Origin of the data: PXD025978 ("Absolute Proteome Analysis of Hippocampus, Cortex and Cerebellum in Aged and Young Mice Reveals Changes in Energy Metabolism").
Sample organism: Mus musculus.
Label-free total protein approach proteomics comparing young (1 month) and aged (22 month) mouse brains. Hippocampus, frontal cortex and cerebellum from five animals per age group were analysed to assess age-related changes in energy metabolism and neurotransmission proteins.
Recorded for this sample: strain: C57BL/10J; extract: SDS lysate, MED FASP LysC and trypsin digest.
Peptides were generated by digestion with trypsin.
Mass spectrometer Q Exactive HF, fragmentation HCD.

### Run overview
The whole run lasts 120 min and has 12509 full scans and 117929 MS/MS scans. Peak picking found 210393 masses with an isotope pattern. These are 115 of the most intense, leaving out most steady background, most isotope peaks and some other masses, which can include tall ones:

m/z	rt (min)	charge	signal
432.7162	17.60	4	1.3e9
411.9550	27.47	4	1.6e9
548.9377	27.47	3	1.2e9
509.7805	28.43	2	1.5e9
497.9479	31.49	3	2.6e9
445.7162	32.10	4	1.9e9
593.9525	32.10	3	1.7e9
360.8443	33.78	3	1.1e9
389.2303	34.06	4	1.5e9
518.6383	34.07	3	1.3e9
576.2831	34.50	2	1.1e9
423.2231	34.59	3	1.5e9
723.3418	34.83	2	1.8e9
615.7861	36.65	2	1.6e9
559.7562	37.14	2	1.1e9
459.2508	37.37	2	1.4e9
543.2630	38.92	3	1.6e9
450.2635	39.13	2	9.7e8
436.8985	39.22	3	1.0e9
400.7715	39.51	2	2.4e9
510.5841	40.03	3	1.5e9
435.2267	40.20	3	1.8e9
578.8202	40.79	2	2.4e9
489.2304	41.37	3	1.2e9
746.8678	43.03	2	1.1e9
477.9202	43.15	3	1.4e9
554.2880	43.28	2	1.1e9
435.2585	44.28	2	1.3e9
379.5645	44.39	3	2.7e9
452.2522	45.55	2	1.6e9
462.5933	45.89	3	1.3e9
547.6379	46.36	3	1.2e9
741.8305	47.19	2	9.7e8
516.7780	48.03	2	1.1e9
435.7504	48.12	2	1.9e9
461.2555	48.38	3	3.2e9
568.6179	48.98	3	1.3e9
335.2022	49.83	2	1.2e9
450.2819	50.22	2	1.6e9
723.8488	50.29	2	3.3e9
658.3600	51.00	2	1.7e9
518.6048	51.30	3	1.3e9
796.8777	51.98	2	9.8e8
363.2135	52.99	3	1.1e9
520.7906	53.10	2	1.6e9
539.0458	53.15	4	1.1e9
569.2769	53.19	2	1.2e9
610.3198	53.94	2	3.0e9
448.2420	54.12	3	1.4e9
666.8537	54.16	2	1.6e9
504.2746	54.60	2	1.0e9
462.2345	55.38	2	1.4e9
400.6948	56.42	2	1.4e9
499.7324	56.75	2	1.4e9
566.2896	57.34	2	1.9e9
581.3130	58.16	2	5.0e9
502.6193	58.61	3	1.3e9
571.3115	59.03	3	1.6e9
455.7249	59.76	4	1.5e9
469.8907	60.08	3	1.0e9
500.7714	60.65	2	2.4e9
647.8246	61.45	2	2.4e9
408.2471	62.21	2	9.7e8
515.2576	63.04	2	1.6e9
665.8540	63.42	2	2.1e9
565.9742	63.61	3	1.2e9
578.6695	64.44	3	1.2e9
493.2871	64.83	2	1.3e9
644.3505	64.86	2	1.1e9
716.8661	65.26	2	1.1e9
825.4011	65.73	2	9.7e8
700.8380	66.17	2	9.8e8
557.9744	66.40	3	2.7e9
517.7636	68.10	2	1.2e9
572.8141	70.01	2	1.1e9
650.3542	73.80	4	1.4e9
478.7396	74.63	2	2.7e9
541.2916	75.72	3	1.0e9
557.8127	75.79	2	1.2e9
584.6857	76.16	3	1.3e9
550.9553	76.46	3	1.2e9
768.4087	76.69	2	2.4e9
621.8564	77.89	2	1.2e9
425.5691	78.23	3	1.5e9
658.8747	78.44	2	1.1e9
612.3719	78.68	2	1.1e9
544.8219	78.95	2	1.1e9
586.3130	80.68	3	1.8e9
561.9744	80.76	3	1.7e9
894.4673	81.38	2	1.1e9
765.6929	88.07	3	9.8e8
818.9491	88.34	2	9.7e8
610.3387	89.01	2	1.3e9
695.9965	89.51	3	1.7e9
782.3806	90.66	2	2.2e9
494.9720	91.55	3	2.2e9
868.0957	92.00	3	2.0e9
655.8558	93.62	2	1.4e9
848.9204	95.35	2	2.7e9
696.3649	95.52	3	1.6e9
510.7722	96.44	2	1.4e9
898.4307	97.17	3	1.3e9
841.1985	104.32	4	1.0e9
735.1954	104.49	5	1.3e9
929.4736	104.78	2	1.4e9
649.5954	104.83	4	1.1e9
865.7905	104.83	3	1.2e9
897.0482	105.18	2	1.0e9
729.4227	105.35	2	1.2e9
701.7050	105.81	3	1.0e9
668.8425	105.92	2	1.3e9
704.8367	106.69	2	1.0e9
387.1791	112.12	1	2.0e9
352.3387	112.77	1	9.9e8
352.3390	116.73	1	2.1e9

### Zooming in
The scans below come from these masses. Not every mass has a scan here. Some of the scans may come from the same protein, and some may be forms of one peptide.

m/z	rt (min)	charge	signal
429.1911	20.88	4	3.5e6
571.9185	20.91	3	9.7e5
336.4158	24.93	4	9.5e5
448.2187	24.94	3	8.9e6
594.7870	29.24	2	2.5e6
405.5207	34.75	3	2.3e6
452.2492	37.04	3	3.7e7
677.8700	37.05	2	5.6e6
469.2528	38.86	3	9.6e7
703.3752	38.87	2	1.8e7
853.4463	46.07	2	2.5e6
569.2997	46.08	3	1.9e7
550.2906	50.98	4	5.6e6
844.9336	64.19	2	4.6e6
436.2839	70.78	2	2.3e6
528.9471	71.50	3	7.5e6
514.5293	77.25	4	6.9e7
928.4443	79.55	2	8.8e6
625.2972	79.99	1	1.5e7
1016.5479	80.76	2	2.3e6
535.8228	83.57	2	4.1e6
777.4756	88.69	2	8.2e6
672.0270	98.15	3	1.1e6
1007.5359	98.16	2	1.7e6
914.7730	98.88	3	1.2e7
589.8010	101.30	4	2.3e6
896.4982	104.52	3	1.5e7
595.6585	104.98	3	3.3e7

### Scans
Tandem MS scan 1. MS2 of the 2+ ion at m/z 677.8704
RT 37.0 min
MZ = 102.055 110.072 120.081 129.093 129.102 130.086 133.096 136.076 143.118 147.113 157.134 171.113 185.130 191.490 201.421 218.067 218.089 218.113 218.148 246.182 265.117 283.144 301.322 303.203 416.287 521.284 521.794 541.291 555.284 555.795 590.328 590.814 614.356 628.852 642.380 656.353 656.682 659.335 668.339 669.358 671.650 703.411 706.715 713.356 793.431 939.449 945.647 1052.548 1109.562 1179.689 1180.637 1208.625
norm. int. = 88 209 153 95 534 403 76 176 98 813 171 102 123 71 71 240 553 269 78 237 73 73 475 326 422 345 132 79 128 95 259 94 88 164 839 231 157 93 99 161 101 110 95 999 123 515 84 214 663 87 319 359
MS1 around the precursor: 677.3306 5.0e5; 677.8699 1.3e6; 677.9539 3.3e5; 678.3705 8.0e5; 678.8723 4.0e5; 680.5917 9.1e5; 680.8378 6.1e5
Ion assignments:
147.11	y1
246.18	y2
303.20	y3
416.29	y4
642.38	y6
521.28	y9^2+
185.13	b2
713.36	b6
939.45	b8
1052.55	b9
1109.56	b10
555.28	b10^2+
1208.63	b11
129.10	y1-H2O
130.09	y1-NH3
157.13	a2
1180.64	a11
669.36	prec-NH3^2+
143.12	int LG-CO
171.11	int LG
102.06	imm(E)
Peptide candidates:
- ALEQRDPELGVK, probability 0.99
Protein: Elongation factor Tu, mitochondrial (Tufm, Q8BFR5)

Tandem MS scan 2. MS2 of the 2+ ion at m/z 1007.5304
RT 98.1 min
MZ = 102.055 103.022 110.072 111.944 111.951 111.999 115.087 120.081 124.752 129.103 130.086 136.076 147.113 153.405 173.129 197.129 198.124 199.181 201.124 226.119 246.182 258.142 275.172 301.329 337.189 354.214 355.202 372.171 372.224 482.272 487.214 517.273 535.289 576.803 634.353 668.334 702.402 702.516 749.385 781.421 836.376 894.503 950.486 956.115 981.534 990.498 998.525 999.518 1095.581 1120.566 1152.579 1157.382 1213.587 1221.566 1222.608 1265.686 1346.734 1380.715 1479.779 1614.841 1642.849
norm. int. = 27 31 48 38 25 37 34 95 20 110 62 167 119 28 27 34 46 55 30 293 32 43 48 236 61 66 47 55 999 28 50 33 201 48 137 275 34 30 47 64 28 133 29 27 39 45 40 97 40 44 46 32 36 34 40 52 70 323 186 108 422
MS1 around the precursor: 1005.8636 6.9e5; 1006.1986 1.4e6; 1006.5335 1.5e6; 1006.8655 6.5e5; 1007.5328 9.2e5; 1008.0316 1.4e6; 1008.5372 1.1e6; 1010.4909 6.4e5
Ion assignments:
147.11	y1
275.17	y2
372.22	y3
535.29	y4
634.35	y5
749.39	y6
517.27	y9^2+
1120.57	y10
1346.73	y12
482.27	b4
668.33	b6
781.42	b7
894.50	b8
981.53	b9
1095.58	b10
576.80	b11^2+
1265.69	b12
1380.72	b13
1479.78	b14
1642.85	b15
129.10	y1-H2O
130.09	y1-NH3
258.14	y2-NH3
354.21	y3-H2O
355.20	y3-NH3
1614.84	a15
998.53	prec-H2O^2+
173.13	int LS-CO
198.12	int PQ-CO
201.12	int LS
226.12	int PQ
136.08	imm(Y)
Peptide candidates:
- (pyro)-QRITADLLSNGIDVYPQK, probability 0.99
Protein: Septin-9 (Septin9, Q80UG5)

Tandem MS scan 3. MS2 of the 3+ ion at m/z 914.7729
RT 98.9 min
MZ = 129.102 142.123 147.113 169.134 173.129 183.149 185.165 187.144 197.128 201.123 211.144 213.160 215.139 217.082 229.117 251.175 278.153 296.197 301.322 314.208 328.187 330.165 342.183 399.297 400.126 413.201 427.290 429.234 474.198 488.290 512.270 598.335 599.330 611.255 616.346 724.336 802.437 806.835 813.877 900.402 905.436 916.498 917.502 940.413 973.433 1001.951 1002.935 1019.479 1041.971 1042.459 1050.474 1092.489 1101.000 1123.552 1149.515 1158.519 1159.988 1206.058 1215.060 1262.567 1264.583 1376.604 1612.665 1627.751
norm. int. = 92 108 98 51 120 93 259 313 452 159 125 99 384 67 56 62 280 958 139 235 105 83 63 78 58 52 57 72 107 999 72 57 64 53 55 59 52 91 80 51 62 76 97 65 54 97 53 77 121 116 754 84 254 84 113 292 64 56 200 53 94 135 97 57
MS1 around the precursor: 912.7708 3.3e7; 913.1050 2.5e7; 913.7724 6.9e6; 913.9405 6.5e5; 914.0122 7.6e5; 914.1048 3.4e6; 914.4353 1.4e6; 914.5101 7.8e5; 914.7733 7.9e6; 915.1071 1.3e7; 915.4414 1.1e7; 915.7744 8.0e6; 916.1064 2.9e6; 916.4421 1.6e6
Ion assignments:
147.11	y1
278.15	y2
488.29	y4
616.35	y5
802.44	y6
905.44	y7
1019.48	y8
1262.57	y10
1376.60	y11
813.88	y13^2+
973.43	y16^2+
1001.95	y17^2+
1050.47	y18^2+
1101.00	y19^2+
1158.52	y20^2+
1215.06	y21^2+
1264.58	y22^2+
215.14	b2
314.21	b3
427.29	b4
129.10	y1-H2O
599.33	y5-NH3
1041.97	y18-NH3^2+
1092.49	y19-NH3^2+
1149.52	y20-H2O^2+
1206.06	y21-H2O^2+
197.13	b2-H2O
296.20	b3-H2O
187.14	a2
399.30	a4
173.13	int TV-CO
183.15	int PI-CO
185.17	int VI-CO
201.12	int TV
211.14	int PI
213.16	int VI
217.08	int DT
229.12	int ID
328.19	int VID
330.17	int IDT
342.18	int PIM
429.23	int TVID
474.20	int PGFGD
611.26	int PGFGDH
Peptide candidates:
- LTVIDTPGFGDHINNENCWQPIMK, probability 0.99
Protein: Septin-9 (Septin9, Q80UG5)

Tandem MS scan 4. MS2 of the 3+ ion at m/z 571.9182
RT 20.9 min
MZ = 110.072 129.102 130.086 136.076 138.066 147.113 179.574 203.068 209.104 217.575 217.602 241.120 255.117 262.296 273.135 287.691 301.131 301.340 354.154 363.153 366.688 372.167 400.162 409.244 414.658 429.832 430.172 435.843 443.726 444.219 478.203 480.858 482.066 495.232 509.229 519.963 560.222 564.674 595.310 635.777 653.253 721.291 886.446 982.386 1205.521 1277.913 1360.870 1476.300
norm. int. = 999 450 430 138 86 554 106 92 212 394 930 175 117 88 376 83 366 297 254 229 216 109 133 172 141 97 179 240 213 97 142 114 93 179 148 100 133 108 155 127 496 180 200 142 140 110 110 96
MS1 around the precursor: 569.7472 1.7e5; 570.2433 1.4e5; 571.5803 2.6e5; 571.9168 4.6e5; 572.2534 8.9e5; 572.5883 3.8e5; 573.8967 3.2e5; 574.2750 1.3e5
Ion assignments:
147.11	y1
409.24	y3
595.31	y5
366.69	y6^2+
886.45	y8
443.73	y8^2+
495.23	y9^2+
1205.52	y11
301.13	b2
372.17	b3
509.23	b4
255.12	b4^2+
363.15	b6^2+
414.66	b7^2+
982.39	b9
560.22	b10^2+
653.25	b12^2+
129.10	y1-H2O
130.09	y1-NH3
354.15	b3-H2O
273.14	a2
209.10	int AH
478.20	int PGHAD
110.07	imm(H)
136.08	imm(Y)
Peptide candidates:
- HYAHTDCPGHADYVK, probability 0.99
Protein: Elongation factor Tu, mitochondrial (Tufm, Q8BFR5)

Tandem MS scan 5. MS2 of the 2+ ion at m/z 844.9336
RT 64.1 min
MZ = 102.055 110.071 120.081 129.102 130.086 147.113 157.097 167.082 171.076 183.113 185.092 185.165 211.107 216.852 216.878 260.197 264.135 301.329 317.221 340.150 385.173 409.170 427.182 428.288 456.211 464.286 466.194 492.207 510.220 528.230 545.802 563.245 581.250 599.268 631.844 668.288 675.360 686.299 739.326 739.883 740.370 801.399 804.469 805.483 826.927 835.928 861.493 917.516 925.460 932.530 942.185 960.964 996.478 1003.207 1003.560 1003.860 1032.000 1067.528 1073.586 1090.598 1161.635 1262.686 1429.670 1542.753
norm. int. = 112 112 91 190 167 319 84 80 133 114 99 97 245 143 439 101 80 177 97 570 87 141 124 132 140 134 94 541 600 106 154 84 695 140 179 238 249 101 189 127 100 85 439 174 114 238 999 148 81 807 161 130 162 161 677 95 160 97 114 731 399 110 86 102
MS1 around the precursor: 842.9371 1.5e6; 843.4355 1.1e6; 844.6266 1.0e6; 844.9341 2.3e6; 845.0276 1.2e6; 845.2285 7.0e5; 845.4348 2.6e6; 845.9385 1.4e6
Ion assignments:
147.11	y1
260.20	y2
317.22	y3
464.29	y4
804.47	y7
861.49	y8
932.53	y9
1003.56	y10
1090.60	y11
545.80	y11^2+
1161.64	y12
1262.69	y13
631.84	y13^2+
675.36	y14^2+
739.88	y15^2+
211.11	b2
340.15	b3
427.18	b4
528.23	b5
599.27	b6
686.30	b7
1429.67	b15
1542.75	b16
129.10	y1-H2O
130.09	y1-NH3
409.17	b4-H2O
510.22	b5-H2O
581.25	b6-H2O
668.29	b7-H2O
739.33	b8-H2O
183.11	a2
835.93	prec-H2O^2+
157.10	int PS-CO
167.08	int PS-H2O
185.09	int PS
102.06	imm(E)
120.08	imm(F)
Peptide candidates:
- (pyro)-QVESTASAAGPSRFGLK, probability 0.99
Protein: Septin-9 (Septin9, Q80UG5)

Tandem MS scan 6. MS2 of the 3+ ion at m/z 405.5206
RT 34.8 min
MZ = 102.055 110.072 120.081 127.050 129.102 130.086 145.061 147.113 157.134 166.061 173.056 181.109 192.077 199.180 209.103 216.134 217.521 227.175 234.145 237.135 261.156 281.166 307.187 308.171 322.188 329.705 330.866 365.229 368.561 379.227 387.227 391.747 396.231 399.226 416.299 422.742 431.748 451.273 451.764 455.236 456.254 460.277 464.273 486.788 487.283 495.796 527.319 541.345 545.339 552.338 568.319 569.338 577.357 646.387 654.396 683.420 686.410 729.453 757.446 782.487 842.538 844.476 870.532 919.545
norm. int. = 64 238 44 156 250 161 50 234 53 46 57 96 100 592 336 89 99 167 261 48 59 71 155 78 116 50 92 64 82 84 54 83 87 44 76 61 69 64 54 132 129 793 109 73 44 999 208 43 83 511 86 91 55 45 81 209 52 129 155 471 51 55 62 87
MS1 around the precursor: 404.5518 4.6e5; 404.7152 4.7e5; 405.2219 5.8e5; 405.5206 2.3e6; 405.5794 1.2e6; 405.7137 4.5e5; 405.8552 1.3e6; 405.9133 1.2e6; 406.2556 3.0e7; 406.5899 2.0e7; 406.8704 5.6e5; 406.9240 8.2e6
Ion assignments:
147.11	y1
261.16	y2
455.24	y4
568.32	y5
173.06	b2
129.10	y1-H2O
130.09	y1-NH3
145.06	a2
102.06	imm(E)
110.07	imm(H)
Peptide candidates:
- GDECELLGHNK, probability 0.90
Protein: Elongation factor Tu, mitochondrial (Tufm, Q8BFR5)
Further peaks fit a co-eluting peptide: LLAHVRPPVSK, charge 3, m/z 406.26; its peaks: b2 227.18, y2 234.15, y5 527.32, y6 683.42, y7 782.49, y8 919.55

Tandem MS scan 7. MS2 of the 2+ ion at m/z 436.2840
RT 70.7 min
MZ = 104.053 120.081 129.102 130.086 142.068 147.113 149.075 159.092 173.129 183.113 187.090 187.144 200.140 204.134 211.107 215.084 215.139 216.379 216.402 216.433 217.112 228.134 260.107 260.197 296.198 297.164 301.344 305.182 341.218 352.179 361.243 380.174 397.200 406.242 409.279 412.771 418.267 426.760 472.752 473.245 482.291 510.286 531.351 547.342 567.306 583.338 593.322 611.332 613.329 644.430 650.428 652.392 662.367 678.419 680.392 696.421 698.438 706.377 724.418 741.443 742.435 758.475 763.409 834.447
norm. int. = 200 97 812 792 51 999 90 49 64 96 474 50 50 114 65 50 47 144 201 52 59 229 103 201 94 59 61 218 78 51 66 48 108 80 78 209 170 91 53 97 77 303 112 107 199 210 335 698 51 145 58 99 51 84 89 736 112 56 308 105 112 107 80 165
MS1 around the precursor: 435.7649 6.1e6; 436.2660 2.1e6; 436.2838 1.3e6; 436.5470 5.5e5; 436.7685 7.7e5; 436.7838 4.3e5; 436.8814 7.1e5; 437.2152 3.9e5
Ion assignments:
147.11	y1
204.13	y2
305.18	y3
418.27	y4
531.35	y5
644.43	y6
758.48	y7
228.13	b2
341.22	b3
129.10	y1-H2O
130.09	y1-NH3
741.44	y7-NH3
211.11	b2-NH3
650.43	b6-H2O
200.14	a2
Peptide candidates:
- LNLLITGK, probability 0.99
Protein: Neurexophilin-1 (Nxph1, Q61200) (or a close relative)

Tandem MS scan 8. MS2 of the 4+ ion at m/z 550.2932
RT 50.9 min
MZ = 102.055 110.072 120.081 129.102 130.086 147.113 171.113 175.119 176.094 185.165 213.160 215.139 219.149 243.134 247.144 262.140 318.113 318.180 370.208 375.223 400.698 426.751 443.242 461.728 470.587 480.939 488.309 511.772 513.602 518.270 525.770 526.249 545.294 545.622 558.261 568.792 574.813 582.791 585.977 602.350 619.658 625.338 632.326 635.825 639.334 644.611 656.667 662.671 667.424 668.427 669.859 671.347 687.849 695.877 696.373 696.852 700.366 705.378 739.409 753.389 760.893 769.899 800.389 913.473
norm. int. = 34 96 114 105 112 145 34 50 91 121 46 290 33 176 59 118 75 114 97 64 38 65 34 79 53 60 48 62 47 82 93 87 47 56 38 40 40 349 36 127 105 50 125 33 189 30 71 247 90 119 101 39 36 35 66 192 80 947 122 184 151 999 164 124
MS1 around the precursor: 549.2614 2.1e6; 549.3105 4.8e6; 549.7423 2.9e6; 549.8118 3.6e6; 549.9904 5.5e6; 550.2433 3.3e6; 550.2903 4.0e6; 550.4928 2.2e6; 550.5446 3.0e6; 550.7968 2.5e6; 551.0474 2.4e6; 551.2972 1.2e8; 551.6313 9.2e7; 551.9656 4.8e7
Ion assignments: no ion series assigned
Peptide candidates: no confident match

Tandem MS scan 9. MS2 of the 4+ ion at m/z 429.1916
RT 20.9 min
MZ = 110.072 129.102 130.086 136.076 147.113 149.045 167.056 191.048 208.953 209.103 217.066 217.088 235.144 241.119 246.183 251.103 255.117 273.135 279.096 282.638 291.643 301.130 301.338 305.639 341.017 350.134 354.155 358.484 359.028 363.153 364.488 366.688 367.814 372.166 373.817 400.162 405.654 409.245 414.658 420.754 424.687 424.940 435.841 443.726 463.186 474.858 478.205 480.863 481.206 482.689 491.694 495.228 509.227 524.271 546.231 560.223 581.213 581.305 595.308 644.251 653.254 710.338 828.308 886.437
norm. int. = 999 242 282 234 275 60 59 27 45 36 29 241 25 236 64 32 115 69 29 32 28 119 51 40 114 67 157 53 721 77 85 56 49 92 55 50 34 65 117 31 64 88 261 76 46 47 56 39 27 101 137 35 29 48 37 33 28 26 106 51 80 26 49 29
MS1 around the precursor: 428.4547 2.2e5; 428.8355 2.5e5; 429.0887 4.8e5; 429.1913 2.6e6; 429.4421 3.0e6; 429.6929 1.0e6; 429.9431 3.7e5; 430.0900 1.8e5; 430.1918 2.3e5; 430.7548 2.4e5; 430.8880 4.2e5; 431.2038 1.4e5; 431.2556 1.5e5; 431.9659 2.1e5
The same neutral mass as scan 4, at another charge and at about the same time. The peaks in common include that scan's b12^2+, y1, y3, y5, y6^2+, y8, y8^2+ and y9^2+.
Ion assignments:
147.11	y1
246.18	y2
409.25	y3
524.27	y4
595.31	y5
366.69	y6^2+
886.44	y8
443.73	y8^2+
495.23	y9^2+
301.13	b2
372.17	b3
509.23	b4
255.12	b4^2+
305.64	b5^2+
363.15	b6^2+
828.31	b7
414.66	b7^2+
463.19	b8^2+
491.69	b9^2+
560.22	b10^2+
373.82	b10^3+
653.25	b12^2+
435.84	b12^3+
129.10	y1-H2O
130.09	y1-NH3
354.16	b3-H2O
405.65	b7-H2O^2+
482.69	b9-H2O^2+
644.25	b12-H2O^2+
273.14	a2
424.69	prec-H2O^4+
424.94	prec-NH3^4+
209.10	int AH
251.10	int DY-CO
279.10	int DY
350.13	int ADY
478.21	int PGHAD
110.07	imm(H)
136.08	imm(Y)
Peptide candidates:
- HYAHTDCPGHADYVK, probability 0.99
Protein: Elongation factor Tu, mitochondrial (Tufm, Q8BFR5)

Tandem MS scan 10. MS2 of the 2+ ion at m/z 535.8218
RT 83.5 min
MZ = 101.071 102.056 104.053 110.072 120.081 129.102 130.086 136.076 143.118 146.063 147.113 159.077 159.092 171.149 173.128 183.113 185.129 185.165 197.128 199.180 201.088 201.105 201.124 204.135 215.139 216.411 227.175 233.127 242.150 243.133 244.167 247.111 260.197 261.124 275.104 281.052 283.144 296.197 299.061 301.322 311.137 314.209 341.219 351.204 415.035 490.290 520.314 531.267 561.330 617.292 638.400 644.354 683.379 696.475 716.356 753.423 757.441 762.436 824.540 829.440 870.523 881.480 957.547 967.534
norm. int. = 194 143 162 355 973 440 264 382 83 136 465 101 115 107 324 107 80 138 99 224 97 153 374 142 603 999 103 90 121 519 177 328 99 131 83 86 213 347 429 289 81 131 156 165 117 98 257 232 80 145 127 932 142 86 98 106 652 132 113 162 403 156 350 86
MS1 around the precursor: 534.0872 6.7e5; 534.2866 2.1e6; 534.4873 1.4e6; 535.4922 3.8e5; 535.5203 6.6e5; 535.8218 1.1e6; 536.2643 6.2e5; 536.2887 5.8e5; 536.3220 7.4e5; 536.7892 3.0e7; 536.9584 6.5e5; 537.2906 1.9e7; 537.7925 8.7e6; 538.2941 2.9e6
Ion assignments:
247.11	y2
531.27	y4
644.35	y5
757.44	y6
870.52	y7
957.55	y8
201.12	b2
314.21	b3
696.48	b6
824.54	b7
183.11	b2-H2O
296.20	b3-H2O
173.13	a2
101.07	imm(Q)
104.05	imm(M)
Peptide candidates:
- LSLILRQPM, probability 0.99
Protein: Elongation factor Tu, mitochondrial (Tufm, Q8BFR5)

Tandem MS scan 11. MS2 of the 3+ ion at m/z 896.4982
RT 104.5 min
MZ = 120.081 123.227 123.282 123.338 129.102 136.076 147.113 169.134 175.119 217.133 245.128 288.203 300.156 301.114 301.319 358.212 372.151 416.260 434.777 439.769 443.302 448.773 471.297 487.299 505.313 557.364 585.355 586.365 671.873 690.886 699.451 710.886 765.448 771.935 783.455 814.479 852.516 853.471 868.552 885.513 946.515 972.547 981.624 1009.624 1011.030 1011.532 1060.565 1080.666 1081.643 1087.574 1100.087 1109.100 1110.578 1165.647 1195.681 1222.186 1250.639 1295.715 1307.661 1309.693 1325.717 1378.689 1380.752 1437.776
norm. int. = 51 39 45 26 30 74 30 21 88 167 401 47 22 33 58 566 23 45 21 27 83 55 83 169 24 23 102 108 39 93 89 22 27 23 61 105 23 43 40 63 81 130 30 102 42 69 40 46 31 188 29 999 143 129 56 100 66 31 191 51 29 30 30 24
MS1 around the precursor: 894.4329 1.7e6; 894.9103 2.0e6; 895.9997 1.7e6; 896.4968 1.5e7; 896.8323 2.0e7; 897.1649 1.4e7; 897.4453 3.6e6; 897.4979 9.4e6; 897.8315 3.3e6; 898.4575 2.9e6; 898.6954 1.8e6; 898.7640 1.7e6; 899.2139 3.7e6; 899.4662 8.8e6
Ion assignments:
175.12	y1
671.87	y13^2+
771.94	y15^2+
853.47	y16^2+
946.52	y18^2+
1011.03	y19^2+
1060.57	y20^2+
1109.10	y21^2+
1165.65	y22^2+
1222.19	y23^2+
1295.72	y24^2+
245.13	b2
358.21	b3
471.30	b4
1325.72	y13-NH3
1100.09	y21-H2O^2+
217.13	a2
443.30	a4
120.08	imm(F)
136.08	imm(Y)
1011.53	y19^2+ isotope
Peptide candidates:
- PFLLPVESVYSIPGRGTVVTGTLER, probability 0.90
Protein: Elongation factor Tu, mitochondrial (Tufm, Q8BFR5)

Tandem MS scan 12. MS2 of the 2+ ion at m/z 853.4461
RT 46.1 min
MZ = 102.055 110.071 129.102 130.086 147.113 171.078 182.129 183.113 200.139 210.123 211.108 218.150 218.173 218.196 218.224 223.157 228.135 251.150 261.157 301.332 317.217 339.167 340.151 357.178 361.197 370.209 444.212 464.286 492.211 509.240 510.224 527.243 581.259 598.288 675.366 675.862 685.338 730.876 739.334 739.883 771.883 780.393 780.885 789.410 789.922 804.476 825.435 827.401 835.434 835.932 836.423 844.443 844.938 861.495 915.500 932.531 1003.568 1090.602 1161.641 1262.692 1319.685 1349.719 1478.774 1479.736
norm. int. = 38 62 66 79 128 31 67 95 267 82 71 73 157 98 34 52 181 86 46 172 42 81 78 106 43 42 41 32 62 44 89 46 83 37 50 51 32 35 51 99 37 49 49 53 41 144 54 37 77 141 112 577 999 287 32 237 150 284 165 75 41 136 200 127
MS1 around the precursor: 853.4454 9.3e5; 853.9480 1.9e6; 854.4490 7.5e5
Relative to scan 5, this peptide measures about 17.03 Da heavier. Recurring here: scan 5's y8, y9, y10, y11, y12, y13, y14^2+ and y15^2+. Shifted by that mass: that scan's b2 to 228.14, b3 to 357.18, b4 to 444.21.
Ion assignments:
147.11	y1
317.22	y3
464.29	y4
804.48	y7
861.50	y8
932.53	y9
1003.57	y10
1090.60	y11
1161.64	y12
1262.69	y13
1349.72	y14
675.37	y14^2+
1478.77	y15
739.88	y15^2+
789.41	y16^2+
228.14	b2
357.18	b3
444.21	b4
780.39	b16^2+
129.10	y1-H2O
130.09	y1-NH3
915.50	y9-NH3
730.88	y15-H2O^2+
210.12	b2-H2O
211.11	b2-NH3
339.17	b3-H2O
340.15	b3-NH3
527.24	b5-H2O
598.29	b6-H2O
827.40	b9-H2O
771.88	b16-NH3^2+
200.14	a2
844.44	prec-H2O^2+
844.94	prec-NH3^2+
361.20	int RFG
102.06	imm(E)
675.86	y14^2+ isotope
Peptide candidates:
- QVESTASAAGPSRFGLK, probability 0.99
Protein: Septin-9 (Septin9, Q80UG5)

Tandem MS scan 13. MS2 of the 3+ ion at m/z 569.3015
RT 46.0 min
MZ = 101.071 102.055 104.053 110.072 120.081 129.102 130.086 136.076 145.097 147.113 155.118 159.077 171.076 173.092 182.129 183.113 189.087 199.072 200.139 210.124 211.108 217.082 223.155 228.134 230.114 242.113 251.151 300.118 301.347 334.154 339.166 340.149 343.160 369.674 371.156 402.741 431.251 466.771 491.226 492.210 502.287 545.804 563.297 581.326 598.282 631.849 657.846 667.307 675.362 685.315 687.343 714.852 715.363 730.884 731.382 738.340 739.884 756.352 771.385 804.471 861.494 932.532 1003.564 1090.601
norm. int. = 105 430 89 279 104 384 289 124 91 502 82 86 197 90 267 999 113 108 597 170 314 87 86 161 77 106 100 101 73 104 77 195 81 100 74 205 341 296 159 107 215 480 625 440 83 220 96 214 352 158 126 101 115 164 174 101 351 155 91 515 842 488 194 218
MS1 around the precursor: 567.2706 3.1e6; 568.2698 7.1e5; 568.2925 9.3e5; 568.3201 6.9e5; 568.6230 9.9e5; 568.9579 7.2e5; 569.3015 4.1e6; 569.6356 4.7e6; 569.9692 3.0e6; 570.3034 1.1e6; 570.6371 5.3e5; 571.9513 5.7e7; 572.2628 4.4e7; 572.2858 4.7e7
The same neutral mass as scan 12, in a different charge state and at about the same time. The peaks in common include scan 12's y1, y7, y8, y9, y10, y11, y14^2+ and y15^2+.
Ion assignments:
147.11	y1
804.47	y7
402.74	y7^2+
861.49	y8
431.25	y8^2+
932.53	y9
466.77	y9^2+
1003.56	y10
502.29	y10^2+
1090.60	y11
545.80	y11^2+
581.33	y12^2+
631.85	y13^2+
675.36	y14^2+
739.88	y15^2+
228.13	b2
129.10	y1-H2O
130.09	y1-NH3
730.88	y15-H2O^2+
210.12	b2-H2O
211.11	b2-NH3
339.17	b3-H2O
340.15	b3-NH3
598.28	b6-H2O
685.32	b7-H2O
756.35	b8-H2O
714.85	b15-H2O^2+
771.39	b16-H2O^2+
101.07	a1
200.14	a2
563.30	prec-H2O^3+
145.10	int TA-CO
159.08	int AS
171.08	int ST-H2O
173.09	int TA
189.09	int ST
199.07	int ES-H2O
217.08	int ES
230.11	int ASA
242.11	int GPS
102.06	imm(E)
120.08	imm(F)
731.38	y15-H2O^2+ isotope
Peptide candidates:
- QVESTASAAGPSRFGLK, probability 0.99
Protein: Septin-9 (Septin9, Q80UG5)

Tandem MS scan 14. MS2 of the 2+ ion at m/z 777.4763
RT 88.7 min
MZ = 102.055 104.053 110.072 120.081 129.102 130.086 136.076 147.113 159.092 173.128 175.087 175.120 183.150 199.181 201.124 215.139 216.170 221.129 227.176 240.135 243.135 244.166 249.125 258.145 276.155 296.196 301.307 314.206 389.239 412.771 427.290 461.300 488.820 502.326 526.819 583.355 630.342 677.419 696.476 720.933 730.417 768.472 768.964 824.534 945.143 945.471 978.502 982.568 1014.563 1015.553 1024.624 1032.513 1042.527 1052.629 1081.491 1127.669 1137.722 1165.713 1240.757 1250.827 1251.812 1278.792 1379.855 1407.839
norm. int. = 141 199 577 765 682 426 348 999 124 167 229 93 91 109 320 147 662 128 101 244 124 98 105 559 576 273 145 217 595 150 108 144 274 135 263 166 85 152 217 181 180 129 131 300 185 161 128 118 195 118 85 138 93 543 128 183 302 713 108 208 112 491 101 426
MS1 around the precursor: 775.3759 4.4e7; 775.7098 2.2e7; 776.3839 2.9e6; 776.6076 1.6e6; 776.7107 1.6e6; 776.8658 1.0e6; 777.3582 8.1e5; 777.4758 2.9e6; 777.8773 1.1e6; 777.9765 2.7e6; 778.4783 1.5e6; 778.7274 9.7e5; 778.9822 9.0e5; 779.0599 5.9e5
Against scan 10, the neutral mass is about 483.31 Da heavier. The peaks in common include that scan's b2, b3, b6 and b7. Shifted by that mass: that scan's y2 to 730.42 (y6 here), y5 to 1127.67 (y9 here).
Ion assignments:
147.11	y1
276.16	y2
389.24	y3
502.33	y4
730.42	y6
1127.67	y9
677.42	y11^2+
720.93	y12^2+
201.12	b2
314.21	b3
427.29	b4
696.48	b6
824.53	b7
412.77	b7^2+
461.30	b8^2+
1052.63	b9
526.82	b9^2+
1165.71	b10
583.36	b10^2+
1278.79	b11
1407.84	b12
129.10	y1-H2O
130.09	y1-NH3
258.15	y2-H2O
296.20	b3-H2O
173.13	a2
1137.72	a10
768.47	prec-H2O^2+
768.96	prec-NH3^2+
199.18	int LI-CO
215.14	int LE-CO
227.18	int LI
243.14	int LE
102.06	imm(E)
104.05	imm(M)
Peptide candidates:
- LSLILRQPMILEK, probability 0.99
Protein: Elongation factor Tu, mitochondrial (Tufm, Q8BFR5)

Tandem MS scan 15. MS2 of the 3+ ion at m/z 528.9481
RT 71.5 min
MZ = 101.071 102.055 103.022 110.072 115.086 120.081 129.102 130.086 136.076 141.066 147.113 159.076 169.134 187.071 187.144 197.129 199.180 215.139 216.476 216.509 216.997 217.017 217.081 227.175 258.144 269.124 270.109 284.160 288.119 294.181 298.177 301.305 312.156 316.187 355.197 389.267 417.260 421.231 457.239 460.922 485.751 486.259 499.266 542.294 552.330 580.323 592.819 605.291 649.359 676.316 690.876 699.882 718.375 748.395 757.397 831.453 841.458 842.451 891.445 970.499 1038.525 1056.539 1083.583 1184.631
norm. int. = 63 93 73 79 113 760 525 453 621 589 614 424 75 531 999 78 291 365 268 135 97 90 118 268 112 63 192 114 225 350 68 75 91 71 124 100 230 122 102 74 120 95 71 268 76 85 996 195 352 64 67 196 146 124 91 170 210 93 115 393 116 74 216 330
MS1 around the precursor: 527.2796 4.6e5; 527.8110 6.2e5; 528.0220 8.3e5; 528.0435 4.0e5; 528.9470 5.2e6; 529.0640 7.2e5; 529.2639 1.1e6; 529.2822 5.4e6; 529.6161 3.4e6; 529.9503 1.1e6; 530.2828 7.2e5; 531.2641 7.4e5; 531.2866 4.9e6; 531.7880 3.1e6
Ion assignments:
147.11	y1
294.18	y2
457.24	y3
841.46	y6
421.23	y6^2+
970.50	y7
485.75	y7^2+
1083.58	y8
542.29	y8^2+
1184.63	y9
592.82	y9^2+
649.36	y10^2+
699.88	y11^2+
757.40	y12^2+
187.07	b2
288.12	b3
129.10	y1-H2O
130.09	y1-NH3
690.88	y11-H2O^2+
748.40	y12-H2O^2+
270.11	b3-H2O
159.08	a2
187.14	int TL-CO
197.13	int TL-H2O
215.14	int TL
217.08	int DT
298.18	int TLT-H2O
316.19	int TLT
102.06	imm(E)
120.08	imm(F)
136.08	imm(Y)
Peptide candidates:
- ADTLTLEERVYFK, probability 0.99
Protein: Septin-9 (Septin9, Q80UG5)

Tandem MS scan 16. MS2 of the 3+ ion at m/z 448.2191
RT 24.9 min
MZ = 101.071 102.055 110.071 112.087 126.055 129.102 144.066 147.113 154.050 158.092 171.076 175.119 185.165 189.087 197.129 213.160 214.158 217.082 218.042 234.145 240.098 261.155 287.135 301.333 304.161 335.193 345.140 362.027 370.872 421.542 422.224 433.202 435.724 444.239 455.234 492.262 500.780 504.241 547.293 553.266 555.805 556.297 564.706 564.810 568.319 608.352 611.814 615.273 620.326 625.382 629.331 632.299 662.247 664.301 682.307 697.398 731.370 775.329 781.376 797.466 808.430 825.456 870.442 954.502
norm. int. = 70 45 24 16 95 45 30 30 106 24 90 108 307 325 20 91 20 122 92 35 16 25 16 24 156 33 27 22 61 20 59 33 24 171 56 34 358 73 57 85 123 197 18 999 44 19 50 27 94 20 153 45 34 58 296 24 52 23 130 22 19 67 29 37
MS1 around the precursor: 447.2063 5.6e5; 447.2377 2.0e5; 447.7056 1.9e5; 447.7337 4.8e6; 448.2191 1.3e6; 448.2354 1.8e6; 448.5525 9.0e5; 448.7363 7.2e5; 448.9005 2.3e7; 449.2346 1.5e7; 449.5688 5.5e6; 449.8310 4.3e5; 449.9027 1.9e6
Compared with scan 6, this peptide measures about 128.10 Da heavier. Shared peaks include scan 6's y1, y2, y4 and y5.
Ion assignments:
147.11	y1
261.16	y2
455.23	y4
568.32	y5
662.25	b6
775.33	b7
129.10	y1-H2O
102.06	imm(E)
110.07	imm(H)
Peptide candidates:
- KGDECELLGHNK, probability 0.90
Protein: Elongation factor Tu, mitochondrial (Tufm, Q8BFR5)
Further peaks fit a co-eluting peptide: IVEMSTSK, charge 2, m/z 447.73; its peaks: b2 213.16, y2 234.15, y3 335.19, y4 422.22, y5 553.27, y6 682.31, y7 781.38

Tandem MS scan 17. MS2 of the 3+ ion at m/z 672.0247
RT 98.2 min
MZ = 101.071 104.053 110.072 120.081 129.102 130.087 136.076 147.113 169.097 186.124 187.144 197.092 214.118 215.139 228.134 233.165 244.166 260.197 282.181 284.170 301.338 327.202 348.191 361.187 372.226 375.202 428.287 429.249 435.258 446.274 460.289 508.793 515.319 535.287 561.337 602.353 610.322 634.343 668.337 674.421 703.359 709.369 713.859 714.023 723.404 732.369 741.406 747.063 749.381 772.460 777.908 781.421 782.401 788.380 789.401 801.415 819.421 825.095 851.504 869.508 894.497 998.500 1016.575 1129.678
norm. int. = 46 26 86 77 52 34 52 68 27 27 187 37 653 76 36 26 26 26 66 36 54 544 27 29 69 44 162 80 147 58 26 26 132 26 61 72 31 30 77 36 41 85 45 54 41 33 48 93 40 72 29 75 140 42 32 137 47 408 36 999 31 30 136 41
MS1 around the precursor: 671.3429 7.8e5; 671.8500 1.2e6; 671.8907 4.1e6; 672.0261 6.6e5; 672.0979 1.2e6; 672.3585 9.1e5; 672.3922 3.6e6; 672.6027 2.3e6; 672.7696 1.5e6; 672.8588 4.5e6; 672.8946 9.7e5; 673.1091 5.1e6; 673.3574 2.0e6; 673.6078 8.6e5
The same neutral mass as scan 2, at another charge and at about the same time. Shared peaks include scan 2's b6, b7, b8, y1, y3, y4 and y6.
Ion assignments:
147.11	y1
372.23	y3
535.29	y4
749.38	y6
668.34	b6
781.42	b7
894.50	b8
129.10	y1-H2O
130.09	y1-NH3
101.07	imm(Q)
136.08	imm(Y)
Peptide candidates:
- (pyro)-QRITADLLSNGIDVYPQK, probability 0.90
Protein: Septin-9 (Septin9, Q80UG5)
Further peaks fit a co-eluting peptide: VNLFPGLSPSALK, charge 2, m/z 671.89; its peaks: b2 214.12, y2 260.20, b3 327.20, y5 515.32, y6 602.35, y8 772.46, y9 869.51, y10 1016.58

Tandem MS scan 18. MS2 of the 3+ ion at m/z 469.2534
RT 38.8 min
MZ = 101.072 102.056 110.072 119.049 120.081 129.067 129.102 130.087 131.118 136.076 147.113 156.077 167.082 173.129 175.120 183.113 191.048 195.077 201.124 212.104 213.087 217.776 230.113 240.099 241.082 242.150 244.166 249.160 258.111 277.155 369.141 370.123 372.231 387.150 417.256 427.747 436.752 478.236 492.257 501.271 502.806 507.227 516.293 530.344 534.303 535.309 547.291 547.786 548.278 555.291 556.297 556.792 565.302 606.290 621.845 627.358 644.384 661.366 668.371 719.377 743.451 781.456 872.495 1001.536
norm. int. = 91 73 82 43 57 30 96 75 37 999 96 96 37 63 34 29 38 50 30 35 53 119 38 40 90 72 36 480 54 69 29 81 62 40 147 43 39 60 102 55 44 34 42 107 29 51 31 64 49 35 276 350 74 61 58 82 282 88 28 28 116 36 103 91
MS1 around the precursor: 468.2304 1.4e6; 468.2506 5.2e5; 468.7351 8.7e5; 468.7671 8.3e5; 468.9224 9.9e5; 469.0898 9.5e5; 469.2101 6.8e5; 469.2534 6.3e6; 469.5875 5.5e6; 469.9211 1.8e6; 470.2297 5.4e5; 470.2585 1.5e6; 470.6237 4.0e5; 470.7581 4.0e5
Ion assignments:
147.11	y1
417.26	y3
530.34	y4
644.38	y5
743.45	y6
372.23	y6^2+
872.50	y7
436.75	y7^2+
1001.54	y8
501.27	y8^2+
565.30	y9^2+
621.85	y10^2+
277.16	b2
129.10	y1-H2O
130.09	y1-NH3
627.36	y5-NH3
427.75	y7-H2O^2+
556.30	y9-H2O^2+
556.79	y9-NH3^2+
249.16	a2
230.11	int QE-CO
240.10	int QE-H2O
242.15	int LQ
258.11	int QE
369.14	int QEE-H2O
387.15	int QEE
101.07	imm(Q)
102.06	imm(E)
136.08	imm(Y)
Peptide candidates:
- YLQEEVNINRK, probability 0.99
Protein: Septin-9 (Septin9, Q80UG5)

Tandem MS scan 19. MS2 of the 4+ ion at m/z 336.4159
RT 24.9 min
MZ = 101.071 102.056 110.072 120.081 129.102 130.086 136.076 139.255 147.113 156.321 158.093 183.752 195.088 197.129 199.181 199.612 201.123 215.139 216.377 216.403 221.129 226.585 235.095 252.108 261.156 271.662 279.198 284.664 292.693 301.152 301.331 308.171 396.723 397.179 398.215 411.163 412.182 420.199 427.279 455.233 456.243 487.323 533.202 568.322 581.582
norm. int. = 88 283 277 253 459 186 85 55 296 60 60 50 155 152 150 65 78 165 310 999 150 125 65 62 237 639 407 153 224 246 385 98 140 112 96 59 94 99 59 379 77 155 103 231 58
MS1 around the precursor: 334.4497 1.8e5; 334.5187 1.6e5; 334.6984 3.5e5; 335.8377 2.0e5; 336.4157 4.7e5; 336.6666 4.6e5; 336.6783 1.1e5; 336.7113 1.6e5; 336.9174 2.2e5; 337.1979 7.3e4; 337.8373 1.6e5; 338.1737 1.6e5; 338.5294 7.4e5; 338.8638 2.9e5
Same neutral mass as scan 16, at another charge and at about the same time. Shared peaks include that scan's y1, y2, y4 and y5.
Ion assignments:
147.11	y1
261.16	y2
398.22	y3
199.61	y3^2+
455.23	y4
568.32	y5
284.66	y5^2+
301.15	b3
533.20	b5
129.10	y1-H2O
130.09	y1-NH3
396.72	y7-H2O^2+
412.18	b4-H2O
308.17	int LGH
102.06	imm(E)
110.07	imm(H)
Peptide candidates:
- KGDECELLGHNK, probability 0.99
Protein: Elongation factor Tu, mitochondrial (Tufm, Q8BFR5)

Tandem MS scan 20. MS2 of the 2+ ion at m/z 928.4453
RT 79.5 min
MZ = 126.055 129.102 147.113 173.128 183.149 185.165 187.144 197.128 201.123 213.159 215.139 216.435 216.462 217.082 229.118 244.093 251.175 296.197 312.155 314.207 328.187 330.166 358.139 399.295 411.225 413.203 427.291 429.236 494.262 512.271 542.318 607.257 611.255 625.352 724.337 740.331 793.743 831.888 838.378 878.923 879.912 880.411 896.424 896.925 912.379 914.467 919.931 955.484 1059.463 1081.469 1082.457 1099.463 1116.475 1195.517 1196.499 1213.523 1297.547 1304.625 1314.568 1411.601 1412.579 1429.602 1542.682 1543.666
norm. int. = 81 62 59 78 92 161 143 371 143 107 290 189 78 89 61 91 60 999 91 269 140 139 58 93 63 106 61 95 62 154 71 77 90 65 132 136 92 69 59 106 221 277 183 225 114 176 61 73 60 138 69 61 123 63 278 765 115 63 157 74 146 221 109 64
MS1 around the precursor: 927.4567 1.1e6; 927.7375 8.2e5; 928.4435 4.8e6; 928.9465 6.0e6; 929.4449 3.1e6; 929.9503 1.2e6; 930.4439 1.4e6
Against scan 3, this peptide measures about 886.42 Da lighter. Shared peaks include scan 3's b2, b3 and b4.
Ion assignments:
740.33	y6
912.38	y8
1116.48	y10
1213.52	y11
1314.57	y12
1429.60	y13
1542.68	y14
215.14	b2
314.21	b3
427.29	b4
542.32	b5
244.09	y2-H2O
358.14	y3-H2O
1195.52	y11-H2O
1196.50	y11-NH3
1297.55	y12-NH3
1412.58	y13-NH3
197.13	b2-H2O
296.20	b3-H2O
625.35	b6-H2O
187.14	a2
399.30	a4
919.93	prec-NH3^2+
173.13	int TV-CO
185.17	int VI-CO
201.12	int TV
213.16	int VI
217.08	int DT
229.12	int ID
312.16	int IDT-H2O
328.19	int VID
330.17	int IDT
429.24	int TVID
611.26	int PGFGDH
Peptide candidates:
- LTVIDTPGFGDHINNEN, probability 0.99
Protein: Septin-9 (Septin9, Q80UG5)

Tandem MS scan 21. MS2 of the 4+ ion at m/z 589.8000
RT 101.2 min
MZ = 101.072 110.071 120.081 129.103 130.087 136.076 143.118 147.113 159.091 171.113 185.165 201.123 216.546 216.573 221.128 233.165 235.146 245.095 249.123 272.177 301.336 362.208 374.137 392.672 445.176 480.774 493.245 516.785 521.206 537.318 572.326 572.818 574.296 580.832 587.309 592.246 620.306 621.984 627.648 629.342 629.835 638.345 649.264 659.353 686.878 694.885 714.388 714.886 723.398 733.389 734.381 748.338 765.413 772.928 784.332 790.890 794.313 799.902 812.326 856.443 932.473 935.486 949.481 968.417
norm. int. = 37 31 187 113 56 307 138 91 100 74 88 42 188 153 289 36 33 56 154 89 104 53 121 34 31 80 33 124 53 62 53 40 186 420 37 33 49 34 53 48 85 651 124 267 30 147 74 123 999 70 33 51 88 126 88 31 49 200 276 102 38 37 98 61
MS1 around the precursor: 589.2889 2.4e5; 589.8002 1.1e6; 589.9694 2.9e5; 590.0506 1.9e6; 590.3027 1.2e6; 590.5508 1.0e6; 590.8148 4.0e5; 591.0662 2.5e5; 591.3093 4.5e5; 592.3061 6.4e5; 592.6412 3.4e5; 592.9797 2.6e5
Ion assignments:
147.11	y1
480.77	y7^2+
537.32	y8^2+
580.83	y9^2+
638.35	y10^2+
694.89	y11^2+
723.40	y12^2+
772.93	y13^2+
445.18	b4
592.25	b5
649.26	b6
812.33	b7
968.42	b9
129.10	y1-H2O
130.09	y1-NH3
629.34	y10-H2O^2+
629.84	y10-NH3^2+
714.39	y12-H2O^2+
714.89	y12-NH3^2+
794.31	b7-H2O
784.33	a7
143.12	int GI-CO
171.11	int GI
201.12	int SI
245.10	int PM(ox)
374.14	int PM(ox)E
521.21	int PM(ox)EF
101.07	imm(Q)
120.08	imm(F)
136.08	imm(Y)
Peptide candidates:
- APM(ox)EFGYVGIDSILEQMRRK, probability 0.99
Protein: Septin-9 (Septin9, Q80UG5)

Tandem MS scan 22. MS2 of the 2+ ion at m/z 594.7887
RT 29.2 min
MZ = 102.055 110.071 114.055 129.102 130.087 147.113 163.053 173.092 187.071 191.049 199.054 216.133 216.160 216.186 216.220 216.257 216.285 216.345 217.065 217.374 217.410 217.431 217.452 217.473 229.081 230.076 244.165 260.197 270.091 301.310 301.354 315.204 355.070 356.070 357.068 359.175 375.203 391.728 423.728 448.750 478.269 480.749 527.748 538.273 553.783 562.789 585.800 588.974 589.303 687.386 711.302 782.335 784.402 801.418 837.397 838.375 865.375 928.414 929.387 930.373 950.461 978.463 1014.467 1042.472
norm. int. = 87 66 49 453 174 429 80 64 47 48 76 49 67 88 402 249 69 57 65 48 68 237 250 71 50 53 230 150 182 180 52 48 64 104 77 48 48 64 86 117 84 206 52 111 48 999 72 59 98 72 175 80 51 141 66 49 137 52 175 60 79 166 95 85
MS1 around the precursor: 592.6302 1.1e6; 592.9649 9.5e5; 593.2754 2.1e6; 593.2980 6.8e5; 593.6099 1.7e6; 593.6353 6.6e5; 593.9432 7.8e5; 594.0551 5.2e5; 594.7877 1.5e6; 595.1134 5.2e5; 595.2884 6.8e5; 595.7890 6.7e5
Ion assignments:
147.11	y1
260.20	y2
478.27	y4
375.20	y6^2+
423.73	y7^2+
480.75	y8^2+
538.27	y9^2+
114.06	b1
229.08	b2
711.30	b6
782.34	b7
929.39	b8
1042.47	b9
129.10	y1-H2O
130.09	y1-NH3
391.73	y7-CH4SO^2+
448.75	y8-CH4SO^2+
865.38	b8-CH4SO
978.46	b9-CH4SO
1014.47	a9
562.79	prec-CH4SO^2+
Peptide candidates:
- (ac)-ADNPRDAM(ox)LK, probability 0.99
Protein: Septin-9 (Septin9, Q80UG5)

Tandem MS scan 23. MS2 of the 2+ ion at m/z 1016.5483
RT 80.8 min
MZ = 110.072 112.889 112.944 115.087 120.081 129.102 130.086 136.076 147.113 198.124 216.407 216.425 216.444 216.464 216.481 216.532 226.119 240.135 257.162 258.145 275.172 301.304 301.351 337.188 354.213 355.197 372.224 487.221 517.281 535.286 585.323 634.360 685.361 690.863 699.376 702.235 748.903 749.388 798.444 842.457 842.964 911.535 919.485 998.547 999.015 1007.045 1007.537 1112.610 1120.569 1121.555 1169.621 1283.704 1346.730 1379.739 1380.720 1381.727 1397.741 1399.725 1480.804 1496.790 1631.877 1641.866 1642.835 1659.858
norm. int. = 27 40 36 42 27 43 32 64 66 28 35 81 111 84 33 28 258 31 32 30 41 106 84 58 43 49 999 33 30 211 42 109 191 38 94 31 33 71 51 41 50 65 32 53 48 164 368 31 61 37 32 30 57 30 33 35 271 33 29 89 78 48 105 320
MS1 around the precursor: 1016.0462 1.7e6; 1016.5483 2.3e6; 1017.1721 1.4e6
Ion assignments:
147.11	y1
275.17	y2
372.22	y3
535.29	y4
634.36	y5
749.39	y6
919.49	y8
1120.57	y10
1346.73	y12
685.36	b6
798.44	b7
911.54	b8
998.55	b9
1112.61	b10
1169.62	b11
585.32	b11^2+
1397.74	b13
699.38	b13^2+
1496.79	b14
748.90	b14^2+
1659.86	b15
129.10	y1-H2O
130.09	y1-NH3
257.16	y2-H2O
258.15	y2-NH3
354.21	y3-H2O
355.20	y3-NH3
517.28	y4-H2O
1379.74	b13-H2O
1380.72	b13-NH3
690.86	b13-NH3^2+
1641.87	b15-H2O
1642.84	b15-NH3
1631.88	a15
1007.05	prec-H2O^2+
1007.54	prec-NH3^2+
198.12	int PQ-CO
226.12	int PQ
136.08	imm(Y)
1381.73	b13-NH3 isotope
Peptide candidates:
- QRITADLLSNGIDVYPQK via the M+1 peak, probability 0.99
Protein: Septin-9 (Septin9, Q80UG5)

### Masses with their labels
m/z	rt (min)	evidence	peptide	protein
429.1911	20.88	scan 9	HYAHTDCPGHADYVK	Tufm
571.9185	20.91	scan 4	HYAHTDCPGHADYVK	Tufm
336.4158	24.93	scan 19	KGDECELLGHNK	Tufm
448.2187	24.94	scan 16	KGDECELLGHNK	Tufm
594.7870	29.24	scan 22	(ac)-ADNPRDAM(ox)LK	Septin9
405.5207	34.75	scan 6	GDECELLGHNK	Tufm
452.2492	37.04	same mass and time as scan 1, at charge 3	ALEQRDPELGVK	Tufm
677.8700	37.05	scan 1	ALEQRDPELGVK	Tufm
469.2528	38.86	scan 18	YLQEEVNINRK	Septin9
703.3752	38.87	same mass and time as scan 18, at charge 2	YLQEEVNINRK	Septin9
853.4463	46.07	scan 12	QVESTASAAGPSRFGLK	Septin9
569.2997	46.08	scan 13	QVESTASAAGPSRFGLK	Septin9
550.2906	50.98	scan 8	no label	-
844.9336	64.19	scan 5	(pyro)-QVESTASAAGPSRFGLK	Septin9
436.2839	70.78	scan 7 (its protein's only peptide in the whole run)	LNLLITGK	Nxph1 (or a close relative) (rests on one peptide)
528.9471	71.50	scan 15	ADTLTLEERVYFK	Septin9
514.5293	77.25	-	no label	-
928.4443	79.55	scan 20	LTVIDTPGFGDHINNEN	Septin9
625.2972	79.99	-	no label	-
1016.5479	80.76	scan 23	QRITADLLSNGIDVYPQK via the M+1 peak	Septin9
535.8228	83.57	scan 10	LSLILRQPM	Tufm
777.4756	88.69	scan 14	LSLILRQPMILEK	Tufm
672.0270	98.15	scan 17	(pyro)-QRITADLLSNGIDVYPQK	Septin9
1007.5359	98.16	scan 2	(pyro)-QRITADLLSNGIDVYPQK	Septin9
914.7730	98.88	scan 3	LTVIDTPGFGDHINNENCWQPIMK	Septin9
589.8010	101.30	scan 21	APM(ox)EFGYVGIDSILEQMRRK	Septin9
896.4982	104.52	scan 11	PFLLPVESVYSIPGRGTVVTGTLER	Tufm
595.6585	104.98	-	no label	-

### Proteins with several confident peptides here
- Scans 1, 4, 6, 9, 10, 11, 14, 16 and 19: 7 peptides of Elongation factor Tu, mitochondrial (Tufm, Q8BFR5). These scans cover residues 121-135, 223-234, 257-281, 286-297 and 406-418 of its 452 residues.
- Scans 2, 3, 5, 12, 13, 15, 17, 18, 20, 21, 22 and 23: 8 peptides of Septin-9 (Septin9, Q80UG5). These scans cover residues 118-134, 251-260, 270-289, 356-379, 388-398 and 444-474 of its 583 residues.